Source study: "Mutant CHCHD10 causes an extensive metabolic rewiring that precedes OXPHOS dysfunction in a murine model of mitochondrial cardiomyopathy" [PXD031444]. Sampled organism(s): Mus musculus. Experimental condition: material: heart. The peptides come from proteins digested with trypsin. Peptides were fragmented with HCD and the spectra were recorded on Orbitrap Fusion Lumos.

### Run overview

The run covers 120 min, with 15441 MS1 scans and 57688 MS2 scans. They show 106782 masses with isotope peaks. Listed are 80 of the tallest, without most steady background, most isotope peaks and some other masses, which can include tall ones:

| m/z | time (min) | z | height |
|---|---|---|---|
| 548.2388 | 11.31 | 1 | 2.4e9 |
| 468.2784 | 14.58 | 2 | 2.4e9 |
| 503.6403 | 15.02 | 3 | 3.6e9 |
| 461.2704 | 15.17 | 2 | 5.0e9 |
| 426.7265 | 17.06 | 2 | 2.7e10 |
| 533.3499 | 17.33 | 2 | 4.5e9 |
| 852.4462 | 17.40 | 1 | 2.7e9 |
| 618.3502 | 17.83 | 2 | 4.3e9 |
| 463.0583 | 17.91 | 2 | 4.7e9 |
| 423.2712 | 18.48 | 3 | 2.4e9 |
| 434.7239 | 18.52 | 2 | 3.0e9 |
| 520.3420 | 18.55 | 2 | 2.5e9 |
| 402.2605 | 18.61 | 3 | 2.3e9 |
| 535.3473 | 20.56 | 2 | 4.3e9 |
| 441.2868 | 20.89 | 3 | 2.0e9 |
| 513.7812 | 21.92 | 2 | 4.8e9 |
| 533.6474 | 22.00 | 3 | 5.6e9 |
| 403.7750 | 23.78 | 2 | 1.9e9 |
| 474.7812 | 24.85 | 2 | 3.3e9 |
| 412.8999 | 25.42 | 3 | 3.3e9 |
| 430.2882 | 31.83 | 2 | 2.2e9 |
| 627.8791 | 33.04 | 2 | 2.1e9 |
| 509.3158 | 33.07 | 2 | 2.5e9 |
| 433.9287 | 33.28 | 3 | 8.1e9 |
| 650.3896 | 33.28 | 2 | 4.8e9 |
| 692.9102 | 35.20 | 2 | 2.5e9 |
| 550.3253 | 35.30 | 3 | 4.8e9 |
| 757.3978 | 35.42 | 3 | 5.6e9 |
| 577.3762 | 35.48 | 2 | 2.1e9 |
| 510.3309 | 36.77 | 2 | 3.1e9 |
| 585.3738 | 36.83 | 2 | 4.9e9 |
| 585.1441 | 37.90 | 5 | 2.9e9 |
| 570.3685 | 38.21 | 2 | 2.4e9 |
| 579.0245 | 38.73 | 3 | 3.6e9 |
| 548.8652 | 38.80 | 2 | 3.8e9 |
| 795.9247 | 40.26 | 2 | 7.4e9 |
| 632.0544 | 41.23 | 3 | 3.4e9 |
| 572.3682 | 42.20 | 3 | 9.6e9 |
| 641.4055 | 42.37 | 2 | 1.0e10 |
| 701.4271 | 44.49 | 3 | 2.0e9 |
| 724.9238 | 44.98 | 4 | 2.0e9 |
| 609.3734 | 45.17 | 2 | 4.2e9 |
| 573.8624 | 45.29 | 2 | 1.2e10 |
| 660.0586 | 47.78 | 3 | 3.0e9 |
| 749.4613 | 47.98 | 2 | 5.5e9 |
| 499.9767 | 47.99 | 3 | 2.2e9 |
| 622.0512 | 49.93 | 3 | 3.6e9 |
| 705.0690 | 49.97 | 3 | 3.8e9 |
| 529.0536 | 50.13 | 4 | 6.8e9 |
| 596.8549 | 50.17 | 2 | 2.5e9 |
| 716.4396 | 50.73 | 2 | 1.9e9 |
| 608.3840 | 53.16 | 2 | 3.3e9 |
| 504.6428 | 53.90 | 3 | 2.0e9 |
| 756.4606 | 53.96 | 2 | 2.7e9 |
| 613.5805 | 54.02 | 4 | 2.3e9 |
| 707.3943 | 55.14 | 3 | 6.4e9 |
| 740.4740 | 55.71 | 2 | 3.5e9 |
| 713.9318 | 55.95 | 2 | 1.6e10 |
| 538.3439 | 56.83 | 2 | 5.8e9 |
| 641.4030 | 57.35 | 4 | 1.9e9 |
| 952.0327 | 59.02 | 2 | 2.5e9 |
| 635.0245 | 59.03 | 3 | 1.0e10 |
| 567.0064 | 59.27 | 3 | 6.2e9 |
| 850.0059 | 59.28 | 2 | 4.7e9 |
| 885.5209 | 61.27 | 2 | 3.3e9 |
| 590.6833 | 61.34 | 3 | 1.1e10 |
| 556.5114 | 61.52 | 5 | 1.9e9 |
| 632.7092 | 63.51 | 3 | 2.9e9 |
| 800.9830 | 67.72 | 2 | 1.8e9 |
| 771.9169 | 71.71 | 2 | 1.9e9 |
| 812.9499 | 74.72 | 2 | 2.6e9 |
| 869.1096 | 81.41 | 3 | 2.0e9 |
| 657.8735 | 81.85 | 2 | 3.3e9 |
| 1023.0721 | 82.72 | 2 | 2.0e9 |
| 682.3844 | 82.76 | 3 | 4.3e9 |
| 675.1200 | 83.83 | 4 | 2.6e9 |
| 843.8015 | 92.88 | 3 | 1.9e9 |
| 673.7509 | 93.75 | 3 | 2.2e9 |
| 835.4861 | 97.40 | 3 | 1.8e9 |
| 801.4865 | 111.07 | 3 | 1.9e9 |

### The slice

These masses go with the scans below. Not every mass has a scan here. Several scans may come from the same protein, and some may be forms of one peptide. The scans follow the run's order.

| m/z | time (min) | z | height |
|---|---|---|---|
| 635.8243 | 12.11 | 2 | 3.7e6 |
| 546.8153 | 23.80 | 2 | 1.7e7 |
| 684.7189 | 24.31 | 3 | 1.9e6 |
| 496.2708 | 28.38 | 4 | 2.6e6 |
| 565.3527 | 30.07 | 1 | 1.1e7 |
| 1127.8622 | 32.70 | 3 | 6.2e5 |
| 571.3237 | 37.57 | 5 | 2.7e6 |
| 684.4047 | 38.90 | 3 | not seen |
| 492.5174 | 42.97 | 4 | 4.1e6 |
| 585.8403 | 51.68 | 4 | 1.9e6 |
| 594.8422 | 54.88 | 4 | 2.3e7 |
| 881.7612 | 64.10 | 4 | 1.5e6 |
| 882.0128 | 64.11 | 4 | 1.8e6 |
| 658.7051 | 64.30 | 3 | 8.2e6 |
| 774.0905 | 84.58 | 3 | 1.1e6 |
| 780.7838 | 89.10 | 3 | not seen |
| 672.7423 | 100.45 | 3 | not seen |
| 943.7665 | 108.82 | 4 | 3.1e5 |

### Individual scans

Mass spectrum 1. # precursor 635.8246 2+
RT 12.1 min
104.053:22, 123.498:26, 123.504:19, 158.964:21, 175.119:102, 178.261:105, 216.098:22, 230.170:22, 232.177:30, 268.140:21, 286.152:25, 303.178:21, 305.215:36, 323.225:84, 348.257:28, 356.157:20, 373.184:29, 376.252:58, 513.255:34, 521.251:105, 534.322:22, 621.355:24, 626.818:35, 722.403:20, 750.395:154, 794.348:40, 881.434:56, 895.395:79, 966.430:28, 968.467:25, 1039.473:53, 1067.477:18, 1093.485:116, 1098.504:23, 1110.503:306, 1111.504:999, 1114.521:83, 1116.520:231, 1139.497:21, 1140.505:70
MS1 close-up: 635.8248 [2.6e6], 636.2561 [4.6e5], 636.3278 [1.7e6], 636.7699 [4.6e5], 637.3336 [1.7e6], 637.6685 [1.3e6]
Ranked matches:
1. [TMTpro]-ATGSEMSQR, probability 99%
Source protein: Desmoplakin (Dsp, E9Q557)
What each peak is: b5 at 750.395, y4 at 521.251, y1 at 175.119, y8 at 895.395, b1 at 376.252, b6 at 881.434, y7 at 794.348, tag ion at 305.215, precursor-H2O²⁺ at 626.818, y3-NH3 at 373.184, a1 at 348.257, b7 at 968.467, y2-NH3 at 286.152, b4 at 621.355, imm. M at 104.053, b3 at 534.322, y2 at 303.178, a5 at 722.403

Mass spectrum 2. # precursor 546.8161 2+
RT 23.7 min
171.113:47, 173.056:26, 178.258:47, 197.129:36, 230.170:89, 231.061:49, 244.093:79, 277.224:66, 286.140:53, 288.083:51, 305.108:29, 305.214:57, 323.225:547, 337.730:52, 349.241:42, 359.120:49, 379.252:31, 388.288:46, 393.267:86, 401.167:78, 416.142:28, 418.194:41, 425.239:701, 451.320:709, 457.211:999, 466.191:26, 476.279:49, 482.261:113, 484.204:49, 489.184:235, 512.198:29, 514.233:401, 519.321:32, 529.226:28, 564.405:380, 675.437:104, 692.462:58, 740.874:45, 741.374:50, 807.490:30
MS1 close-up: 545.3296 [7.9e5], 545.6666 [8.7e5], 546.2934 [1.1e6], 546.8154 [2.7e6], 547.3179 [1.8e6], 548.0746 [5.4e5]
Ranked matches:
1. LGDDQLK[TMTpro], probability 95%
Source protein: Acyl-Coenzyme A dehydrogenase family, member 12 (Acad12, D3Z7X0)
What each peak is: y1 at 451.320, y2 at 564.405, y3-NH3 at 675.437, b4 at 401.167, y3 at 692.462, tag ion at 305.214, b3 at 286.140, int(GDD) at 288.083, int(DDQ) at 359.120, b2 at 171.113, y4 at 807.490, b5-NH3 at 512.198, int(GDDQ) at 416.142, b5 at 529.226

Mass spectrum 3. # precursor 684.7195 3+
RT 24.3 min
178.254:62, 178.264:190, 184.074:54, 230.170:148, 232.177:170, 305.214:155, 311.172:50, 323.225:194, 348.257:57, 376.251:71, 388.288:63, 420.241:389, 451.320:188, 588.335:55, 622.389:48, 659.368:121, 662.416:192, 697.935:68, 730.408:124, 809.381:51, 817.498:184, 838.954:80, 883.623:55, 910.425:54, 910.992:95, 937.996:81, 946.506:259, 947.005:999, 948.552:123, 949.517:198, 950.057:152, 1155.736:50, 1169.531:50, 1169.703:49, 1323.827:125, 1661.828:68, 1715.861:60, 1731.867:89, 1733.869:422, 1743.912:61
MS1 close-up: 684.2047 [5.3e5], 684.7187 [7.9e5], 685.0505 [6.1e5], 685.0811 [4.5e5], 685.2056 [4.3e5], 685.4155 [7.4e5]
Ranked matches:
1. [TMTpro]-AC[Carbamidomethyl]GSETMQK[TMTpro]K[TMTpro], probability 90%
Source protein: Desmoplakin (Dsp, E9Q557)
What each peak is: y1 at 451.320, tag ion at 305.214, y9²⁺ at 838.954, b1 at 376.251, a1 at 348.257, y2 at 883.623, b6 at 910.425, b5 at 809.381, b8 at 1169.531, y5²⁺ at 622.389

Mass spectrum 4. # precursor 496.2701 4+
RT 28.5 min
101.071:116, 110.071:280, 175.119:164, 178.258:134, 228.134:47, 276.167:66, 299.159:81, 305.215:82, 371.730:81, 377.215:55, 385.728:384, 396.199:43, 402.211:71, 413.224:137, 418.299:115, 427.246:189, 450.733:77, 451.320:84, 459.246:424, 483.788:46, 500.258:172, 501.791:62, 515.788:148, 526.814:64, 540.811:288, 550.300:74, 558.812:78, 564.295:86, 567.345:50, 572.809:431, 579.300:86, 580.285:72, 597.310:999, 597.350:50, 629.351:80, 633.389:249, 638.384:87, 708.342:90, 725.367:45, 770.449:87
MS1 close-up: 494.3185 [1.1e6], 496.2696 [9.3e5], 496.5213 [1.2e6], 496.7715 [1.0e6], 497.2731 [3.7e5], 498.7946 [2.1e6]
Ranked matches:
1. [TMTpro]-LTNHM[Oxidation]INLQPSHTR, probability 99%
Source protein: NADH-ubiquinone oxidoreductase chain 4 (Mtnd4, P03911)
What each peak is: y5 at 597.310, b7²⁺ at 572.809, b5²⁺ at 459.246, b4²⁺ at 385.728, imm. H at 110.071, b3 at 633.389, y4 at 500.258, y1 at 175.119, b6²⁺ at 515.788, y3 at 413.224, imm. Q at 101.071, b1 at 418.299, y6-NH3 at 708.342, b4 at 770.449, b7-NH3²⁺ at 564.295, y5-H2O at 579.300, tag ion at 305.215, y5²⁺ at 299.159, b8²⁺ at 629.351, b5-NH3²⁺ at 450.733, y5-NH3 at 580.285, y2 at 276.167, b4-NH3²⁺ at 377.215, int(IN) at 228.134, y6 at 725.367, y3-NH3 at 396.199

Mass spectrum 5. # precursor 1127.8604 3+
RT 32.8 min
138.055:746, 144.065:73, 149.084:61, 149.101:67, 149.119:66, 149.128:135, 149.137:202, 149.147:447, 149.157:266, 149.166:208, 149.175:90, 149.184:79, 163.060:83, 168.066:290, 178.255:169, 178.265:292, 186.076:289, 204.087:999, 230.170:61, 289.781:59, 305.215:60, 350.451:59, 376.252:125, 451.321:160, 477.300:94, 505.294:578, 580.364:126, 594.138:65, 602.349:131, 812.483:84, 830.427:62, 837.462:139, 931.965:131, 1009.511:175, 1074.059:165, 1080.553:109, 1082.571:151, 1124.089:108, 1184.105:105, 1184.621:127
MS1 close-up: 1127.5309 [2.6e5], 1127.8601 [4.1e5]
Ranked matches:
1. [TMTpro]-AEPPLN[Glycan:HexNAc2Hex5]ASAGDQEEK[TMTpro] at M+1, probability 90%
Source protein: Hypoxia up-regulated protein 1 (Hyou1, Q9JKR6)
What each peak is: HexNAc at 204.087, HexNAc fragment at 138.055, b2 at 505.294, HexNAc-2H2O at 168.066, HexNAc-H2O at 186.076, y6 at 1009.511, y1 at 451.321, Y0²⁺ at 1082.571, y4 at 837.462, b3 at 602.349, y2 at 580.364, b1 at 376.252, y7 at 1080.553, Y1²⁺ at 1184.105, a2 at 477.300, b5 at 812.483, HexNAc fragment at 144.065, y13²⁺ at 830.427, tag ion at 305.215

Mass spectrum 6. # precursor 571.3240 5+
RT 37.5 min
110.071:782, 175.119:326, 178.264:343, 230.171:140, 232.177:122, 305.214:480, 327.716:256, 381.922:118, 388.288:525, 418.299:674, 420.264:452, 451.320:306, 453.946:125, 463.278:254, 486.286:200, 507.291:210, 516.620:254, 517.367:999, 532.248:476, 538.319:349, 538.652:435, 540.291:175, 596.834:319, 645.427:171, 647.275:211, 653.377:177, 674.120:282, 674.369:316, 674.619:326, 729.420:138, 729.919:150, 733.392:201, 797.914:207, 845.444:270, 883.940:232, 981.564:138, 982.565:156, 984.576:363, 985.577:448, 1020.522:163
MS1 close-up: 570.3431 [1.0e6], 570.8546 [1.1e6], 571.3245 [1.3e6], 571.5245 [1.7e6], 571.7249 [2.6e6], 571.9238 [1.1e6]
Ranked matches:
1. [TMTpro]-IVHK[TMTpro]GDEC[Carbamidomethyl]ILK[TMTpro]DNNER, probability 99%
Source protein: Desmoplakin (Dsp, E9Q557)
What each peak is: b2 at 517.367, imm. H at 110.071, b1 at 418.299, tag ion at 305.214, y4 at 532.248, b6³⁺ at 420.264, y1 at 175.119, y7²⁺ at 596.834, b3²⁺ at 327.716, b7³⁺ at 463.278, b8³⁺ at 516.620, y12²⁺ at 883.940, y5 at 647.275, y10²⁺ at 797.914, y9²⁺ at 733.392, y8²⁺ at 653.377, y6²⁺ at 540.291, b5³⁺ at 381.922

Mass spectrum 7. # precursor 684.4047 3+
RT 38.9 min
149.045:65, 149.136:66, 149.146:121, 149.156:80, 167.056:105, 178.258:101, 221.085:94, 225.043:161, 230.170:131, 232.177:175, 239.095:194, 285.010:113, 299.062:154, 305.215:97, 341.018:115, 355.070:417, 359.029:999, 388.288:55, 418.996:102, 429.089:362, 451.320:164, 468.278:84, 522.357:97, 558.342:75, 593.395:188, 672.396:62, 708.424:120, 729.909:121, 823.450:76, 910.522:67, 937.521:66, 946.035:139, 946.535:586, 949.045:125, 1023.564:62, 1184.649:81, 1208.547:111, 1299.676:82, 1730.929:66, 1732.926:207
Ranked matches:
1. [TMTpro]-YK[TMTpro]QSLDDAAK[TMTpro], probability 99%
Source protein: Desmoplakin (Dsp, E9Q557)
What each peak is: y3 at 593.395, y1 at 451.320, b7²⁺ at 729.909, y4 at 708.424, tag ion at 305.215, y2 at 522.357, b1 at 468.278, y5 at 823.450, b4²⁺ at 558.342, b6²⁺ at 672.396, y7 at 1023.564

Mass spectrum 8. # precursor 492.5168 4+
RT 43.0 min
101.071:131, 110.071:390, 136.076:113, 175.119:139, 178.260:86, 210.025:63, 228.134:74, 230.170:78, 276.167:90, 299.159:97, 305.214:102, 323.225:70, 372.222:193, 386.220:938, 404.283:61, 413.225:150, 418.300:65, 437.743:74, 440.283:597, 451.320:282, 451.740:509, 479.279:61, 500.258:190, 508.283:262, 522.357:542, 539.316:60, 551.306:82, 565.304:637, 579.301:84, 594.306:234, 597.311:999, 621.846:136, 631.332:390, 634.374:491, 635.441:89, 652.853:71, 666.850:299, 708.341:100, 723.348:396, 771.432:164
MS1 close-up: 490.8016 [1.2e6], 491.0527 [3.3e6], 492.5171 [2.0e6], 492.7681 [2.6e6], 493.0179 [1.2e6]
Relative to scan 4, this peptide measures about 15.01 Da lighter. The peaks in common include that scan's b1, y1, y2, y3, y4, y5 and y5²⁺. Moved by the same mass, divided by the ion's charge: that scan's b5²⁺ to 451.740, b6²⁺ to 508.283, b7²⁺ to 565.304, b8²⁺ to 621.846.
Ranked matches:
1. [TMTpro]-LTN[Deamidated]HMINLQPSHTR, probability 98%
Source protein: NADH-ubiquinone oxidoreductase chain 4 (Mtnd4, P03911)
What each peak is: y5 at 597.311, b4²⁺ at 386.220, b7²⁺ at 565.304, b5²⁺ at 451.740, b3 at 634.374, imm. H at 110.071, b6²⁺ at 508.283, y4 at 500.258, b4 at 771.432, y3 at 413.225, y1 at 175.119, b8²⁺ at 621.846, imm. Q at 101.071, tag ion at 305.214, y6-NH3 at 708.341, y5²⁺ at 299.159, y2 at 276.167, y5-H2O at 579.301, int(IN) at 228.134, b1 at 418.300

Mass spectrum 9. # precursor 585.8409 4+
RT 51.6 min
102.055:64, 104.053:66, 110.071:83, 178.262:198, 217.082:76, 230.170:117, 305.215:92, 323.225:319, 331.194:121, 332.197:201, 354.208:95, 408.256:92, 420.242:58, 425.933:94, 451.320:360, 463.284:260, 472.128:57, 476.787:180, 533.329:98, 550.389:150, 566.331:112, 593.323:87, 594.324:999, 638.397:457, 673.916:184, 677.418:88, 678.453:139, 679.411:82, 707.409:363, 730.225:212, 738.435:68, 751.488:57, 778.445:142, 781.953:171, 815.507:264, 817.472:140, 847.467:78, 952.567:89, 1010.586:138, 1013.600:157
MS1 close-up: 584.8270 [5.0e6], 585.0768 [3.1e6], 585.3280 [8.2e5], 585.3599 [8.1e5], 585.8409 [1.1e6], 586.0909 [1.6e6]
Ranked matches:
1. [TMTpro]-GTMIASEAPLLHHQVK[TMTpro], probability 99%
Source protein: Large ribosomal subunit protein uL24m (Mrpl24, Q9CQ06)
What each peak is: b3 at 594.324, y8²⁺ at 638.397, b4 at 707.409, y1 at 451.320, y4 at 815.507, b2 at 463.284, y9²⁺ at 673.916, y5²⁺ at 476.787, y11²⁺ at 781.953, y2 at 550.389, b5 at 778.445, y12²⁺ at 817.472, y3 at 678.453, a3 at 566.331, y6²⁺ at 533.329, y8³⁺ at 425.933, tag ion at 305.215, y4²⁺ at 408.256, y5 at 952.567, imm. H at 110.071, a4 at 679.411, b6-H2O at 847.467, int(SE) at 217.082, y10²⁺ at 738.435, imm. M at 104.053, imm. E at 102.055

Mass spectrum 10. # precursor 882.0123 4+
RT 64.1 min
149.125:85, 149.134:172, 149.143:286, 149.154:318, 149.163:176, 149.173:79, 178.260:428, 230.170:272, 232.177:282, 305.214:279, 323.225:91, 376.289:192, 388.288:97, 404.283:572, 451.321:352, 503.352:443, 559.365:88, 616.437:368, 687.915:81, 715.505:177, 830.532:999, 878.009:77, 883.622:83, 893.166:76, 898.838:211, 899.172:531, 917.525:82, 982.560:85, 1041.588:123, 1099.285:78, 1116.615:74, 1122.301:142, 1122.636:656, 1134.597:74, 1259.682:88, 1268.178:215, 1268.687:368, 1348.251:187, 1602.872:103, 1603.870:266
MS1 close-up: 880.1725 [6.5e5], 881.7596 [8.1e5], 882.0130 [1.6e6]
Ranked matches:
1. [TMTpro]-VVIVDPETNK[TMTpro]EMSVQEAYK[TMTpro]K[TMTpro] at M+1, probability 75%
2. [TMTpro]-VVIVDPETN[Deamidated]K[TMTpro]EMSVQEAYK[TMTpro]K[TMTpro], probability 10%
Either deamidation, or the instrument picked a heavier isotope.
Source protein: Desmoplakin (Dsp, E9Q557)
What each peak is under the best match: b5 at 830.532, b1 at 404.283, y15³⁺ M+1 at 899.172, b2 at 503.352, b3 at 616.437, y1 at 451.321, tag ion at 305.214, y15³⁺ at 898.838, a1 at 376.289, b4 at 715.505, y4²⁺ at 559.365, b12²⁺ at 982.560, y2 at 883.622, y6²⁺ at 687.915

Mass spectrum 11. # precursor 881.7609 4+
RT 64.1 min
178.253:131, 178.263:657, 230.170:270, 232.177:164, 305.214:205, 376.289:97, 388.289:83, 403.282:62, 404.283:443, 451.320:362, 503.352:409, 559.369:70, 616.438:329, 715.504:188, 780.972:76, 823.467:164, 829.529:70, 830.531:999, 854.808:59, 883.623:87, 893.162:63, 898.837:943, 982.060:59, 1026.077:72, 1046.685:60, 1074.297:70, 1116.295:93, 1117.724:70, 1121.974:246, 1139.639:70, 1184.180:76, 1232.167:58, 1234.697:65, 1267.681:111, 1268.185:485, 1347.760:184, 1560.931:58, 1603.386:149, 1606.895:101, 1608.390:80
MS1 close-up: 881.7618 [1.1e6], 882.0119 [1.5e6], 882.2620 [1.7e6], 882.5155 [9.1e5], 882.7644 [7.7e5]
Ranked matches:
1. [TMTpro]-VVIVDPETNK[TMTpro]EMSVQEAYK[TMTpro]K[TMTpro], probability 99%
Source protein: Desmoplakin (Dsp, E9Q557)
What each peak is: b5 at 830.531, y15³⁺ at 898.837, b1 at 404.283, b2 at 503.352, y1 at 451.320, b3 at 616.438, tag ion at 305.214, b4 at 715.504, y15²⁺ at 1347.760, y13³⁺ at 823.467, a1 at 376.289, y2 at 883.623, y12²⁺ at 1184.180, y8²⁺ at 780.972, b13²⁺ at 1026.077, y4²⁺ at 559.369, b15²⁺ at 1139.639, y4 at 1117.724, y13²⁺ at 1234.697, y3 at 1046.685, y8 at 1560.931

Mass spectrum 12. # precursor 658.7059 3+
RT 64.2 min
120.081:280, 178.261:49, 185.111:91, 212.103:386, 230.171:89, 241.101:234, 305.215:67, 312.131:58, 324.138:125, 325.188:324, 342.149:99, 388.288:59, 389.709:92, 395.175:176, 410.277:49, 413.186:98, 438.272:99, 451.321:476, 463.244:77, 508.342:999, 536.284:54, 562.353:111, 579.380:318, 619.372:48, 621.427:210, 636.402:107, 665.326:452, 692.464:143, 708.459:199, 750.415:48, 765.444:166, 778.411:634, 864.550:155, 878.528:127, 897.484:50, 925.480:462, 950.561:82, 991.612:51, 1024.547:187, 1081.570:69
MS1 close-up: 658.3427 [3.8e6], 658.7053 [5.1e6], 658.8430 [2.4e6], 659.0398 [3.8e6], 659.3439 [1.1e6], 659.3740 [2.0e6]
Ranked matches:
1. [TMTpro]-C[Carbamidomethyl]AEIFVGGQSIGK[TMTpro], probability 99%
Source protein: Phenylalanine--tRNA ligase beta subunit (Farsb, Q9WUA2)
What each peak is: y2 at 508.342, b4 at 778.411, y1 at 451.321, b5 at 925.480, b3 at 665.326, imm. F at 120.081, y3 at 621.427, y4 at 708.459, b6 at 1024.547, y6-H2O²⁺ at 438.272, y7 at 950.561, b7 at 1081.570, tag ion at 305.215, b2 at 536.284, a5 at 897.484, a4 at 750.415

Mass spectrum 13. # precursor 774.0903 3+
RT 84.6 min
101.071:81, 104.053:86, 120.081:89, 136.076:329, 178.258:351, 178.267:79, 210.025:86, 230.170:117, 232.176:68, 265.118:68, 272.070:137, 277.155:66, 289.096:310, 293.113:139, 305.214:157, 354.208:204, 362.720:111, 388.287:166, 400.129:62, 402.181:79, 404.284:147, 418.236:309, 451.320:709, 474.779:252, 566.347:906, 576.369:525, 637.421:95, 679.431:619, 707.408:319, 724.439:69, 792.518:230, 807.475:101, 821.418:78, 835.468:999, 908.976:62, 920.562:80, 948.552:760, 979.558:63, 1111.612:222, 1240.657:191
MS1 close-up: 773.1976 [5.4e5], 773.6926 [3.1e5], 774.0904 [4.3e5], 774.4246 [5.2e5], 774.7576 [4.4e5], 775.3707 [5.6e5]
Ranked matches:
1. [TMTpro]-VTAMQLYEC[Carbamidomethyl]QLIDK[TMTpro], probability 99%
Source protein: Desmoplakin (Dsp, E9Q557)
What each peak is: b5 at 835.468, y2 at 566.347, b6 at 948.552, y1 at 451.320, y3 at 679.431, b3 at 576.369, imm. Y at 136.076, b4 at 707.408, int(C[Carbamidomethyl]Q) at 289.096, y4 at 792.518, b7 at 1111.612, b8 at 1240.657, tag ion at 305.214, b1 at 404.284, int(YE) at 293.113, a5 at 807.475, imm. M at 104.053, imm. Q at 101.071, a6 at 920.562, int(C[Carbamidomethyl]QL) at 402.181, int(YE-CO) at 265.118, int(LY) at 277.155

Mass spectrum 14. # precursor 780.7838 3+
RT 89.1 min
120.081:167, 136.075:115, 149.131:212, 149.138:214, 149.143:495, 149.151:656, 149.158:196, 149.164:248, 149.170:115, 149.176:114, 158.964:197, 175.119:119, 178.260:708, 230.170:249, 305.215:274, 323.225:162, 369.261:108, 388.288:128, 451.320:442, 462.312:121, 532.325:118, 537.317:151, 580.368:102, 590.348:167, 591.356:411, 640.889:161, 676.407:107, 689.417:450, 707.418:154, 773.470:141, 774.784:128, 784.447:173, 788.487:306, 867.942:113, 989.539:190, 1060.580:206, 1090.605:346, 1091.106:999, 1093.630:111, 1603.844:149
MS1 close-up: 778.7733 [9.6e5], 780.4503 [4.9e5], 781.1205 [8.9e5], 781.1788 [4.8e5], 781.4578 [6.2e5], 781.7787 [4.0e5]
Ranked matches:
1. [TMTpro]-K[TMTpro]SVEEVASEIQPFLR, probability 99%
Source protein: Desmoplakin (Dsp, E9Q557)
What each peak is: b5²⁺ at 591.356, tag ion at 305.215, y9 at 1060.580, y8 at 989.539, b9²⁺ at 784.447, imm. F at 120.081, b6²⁺ at 640.889, y14 at 1603.844, y6 at 773.470, precursor-H2O³⁺ at 774.784, b3²⁺ at 462.312, y1 at 175.119, y4 at 532.325, b1²⁺ at 369.261, b7²⁺ at 676.407

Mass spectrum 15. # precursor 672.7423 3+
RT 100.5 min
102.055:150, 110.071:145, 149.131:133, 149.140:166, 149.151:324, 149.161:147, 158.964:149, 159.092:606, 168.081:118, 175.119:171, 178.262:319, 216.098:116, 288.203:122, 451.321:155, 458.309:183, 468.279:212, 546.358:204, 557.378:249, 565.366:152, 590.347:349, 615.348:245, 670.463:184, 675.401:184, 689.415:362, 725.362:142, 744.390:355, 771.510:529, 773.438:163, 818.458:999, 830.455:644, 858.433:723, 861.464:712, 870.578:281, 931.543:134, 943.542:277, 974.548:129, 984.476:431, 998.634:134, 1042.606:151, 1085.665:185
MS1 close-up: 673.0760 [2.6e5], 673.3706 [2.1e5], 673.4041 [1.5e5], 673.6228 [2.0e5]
Ranked matches:
1. [TMTpro]-IGDVEISQVTIVGIIR, probability 99%
Source protein: Replication protein A 32 kDa subunit (Rpa2, Q62193)
What each peak is: b5 at 818.458, y7 at 771.510, b4 at 689.415, b3 at 590.347, y8 at 870.578, y5 at 557.378, y10 at 1085.665, y6 at 670.463, y4 at 458.309, y1 at 175.119, imm. E at 102.055, y9 at 998.634, b6 at 931.543, y2 at 288.203

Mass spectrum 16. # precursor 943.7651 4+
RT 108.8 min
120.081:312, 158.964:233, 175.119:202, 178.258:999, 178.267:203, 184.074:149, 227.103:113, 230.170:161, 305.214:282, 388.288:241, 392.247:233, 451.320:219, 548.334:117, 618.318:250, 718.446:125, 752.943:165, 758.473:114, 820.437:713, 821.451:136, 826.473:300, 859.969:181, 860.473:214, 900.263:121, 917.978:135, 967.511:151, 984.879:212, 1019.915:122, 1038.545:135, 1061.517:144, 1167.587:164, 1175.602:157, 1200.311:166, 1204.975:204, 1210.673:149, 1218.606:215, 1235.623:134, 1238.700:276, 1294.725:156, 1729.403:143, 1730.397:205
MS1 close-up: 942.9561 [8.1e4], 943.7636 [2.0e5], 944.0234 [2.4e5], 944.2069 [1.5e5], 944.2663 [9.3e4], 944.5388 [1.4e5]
Ranked matches:
1. [TMTpro]-SLAEDFAEQPIK[TMTpro]DAVITVPAFFNQAERR at M+1, probability 85%
Source protein: Hypoxia up-regulated protein 1 (Hyou1, Q9JKR6)
What each peak is: b5 at 820.437, imm. F at 120.081, tag ion at 305.214, y19²⁺ at 1238.700, y10²⁺ at 618.318, b1 at 392.247, y10-NH3 at 1218.606, y15²⁺ M+1 at 860.473, y1 at 175.119, y15²⁺ at 859.969, b8 at 1167.587, b6 at 967.511, b17-NH3²⁺ at 1210.673, b7 at 1038.545, y10 at 1235.623, int(K[TMTpro]DAV) at 718.446, int(PIK[TMTpro]D) at 758.473

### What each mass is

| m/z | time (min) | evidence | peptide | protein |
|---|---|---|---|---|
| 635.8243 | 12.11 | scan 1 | [TMTpro]-ATGSEMSQR | Dsp |
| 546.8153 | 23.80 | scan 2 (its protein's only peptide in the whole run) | LGDDQLK[TMTpro] | Acad12 (rests on one peptide) |
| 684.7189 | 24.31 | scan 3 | [TMTpro]-AC[Carbamidomethyl]GSETMQK[TMTpro]K[TMTpro] | Dsp |
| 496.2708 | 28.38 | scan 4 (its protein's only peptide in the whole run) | [TMTpro]-LTNHM[Oxidation]INLQPSHTR | Mtnd4 (rests on one peptide) |
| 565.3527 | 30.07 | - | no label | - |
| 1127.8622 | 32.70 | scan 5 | [TMTpro]-AEPPLN[Glycan:HexNAc2Hex5]ASAGDQEEK[TMTpro] at M+1 | Hyou1 |
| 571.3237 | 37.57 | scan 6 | [TMTpro]-IVHK[TMTpro]GDEC[Carbamidomethyl]ILK[TMTpro]DNNER | Dsp |
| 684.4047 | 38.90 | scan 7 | [TMTpro]-YK[TMTpro]QSLDDAAK[TMTpro] | Dsp |
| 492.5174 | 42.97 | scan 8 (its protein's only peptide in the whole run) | [TMTpro]-LTN[Deamidated]HMINLQPSHTR | Mtnd4 (rests on one peptide) |
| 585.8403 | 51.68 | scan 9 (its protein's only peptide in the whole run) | [TMTpro]-GTMIASEAPLLHHQVK[TMTpro] | Mrpl24 (rests on one peptide) |
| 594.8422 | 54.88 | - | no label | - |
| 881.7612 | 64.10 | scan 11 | [TMTpro]-VVIVDPETNK[TMTpro]EMSVQEAYK[TMTpro]K[TMTpro] | Dsp |
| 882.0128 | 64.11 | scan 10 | [TMTpro]-VVIVDPETNK[TMTpro]EMSVQEAYK[TMTpro]K[TMTpro] at M+1 (uncertain) | Dsp |
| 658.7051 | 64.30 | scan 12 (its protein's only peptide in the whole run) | [TMTpro]-C[Carbamidomethyl]AEIFVGGQSIGK[TMTpro] | Farsb (rests on one peptide) |
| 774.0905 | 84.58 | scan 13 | [TMTpro]-VTAMQLYEC[Carbamidomethyl]QLIDK[TMTpro] | Dsp |
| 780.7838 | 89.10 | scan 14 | [TMTpro]-K[TMTpro]SVEEVASEIQPFLR | Dsp |
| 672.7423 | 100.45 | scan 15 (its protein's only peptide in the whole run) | [TMTpro]-IGDVEISQVTIVGIIR | Rpa2 (rests on one peptide) |
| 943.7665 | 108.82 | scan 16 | [TMTpro]-SLAEDFAEQPIK[TMTpro]DAVITVPAFFNQAERR at M+1 | Hyou1 |

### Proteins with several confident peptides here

- Scans 1, 3, 6, 7, 10, 11, 13 and 14: 7 peptides of Desmoplakin (Dsp, E9Q557). These scans cover residues 487-502, 1291-1300, 1447-1455, 1477-1486, 1987-2000, 2011-2025 and 2478-2497 of its 2883 residues.
- Scans 5 and 16: 2 peptides of Hypoxia up-regulated protein 1 (Hyou1, Q9JKR6). These scans cover residues 159-186 and 926-940 of its 999 residues.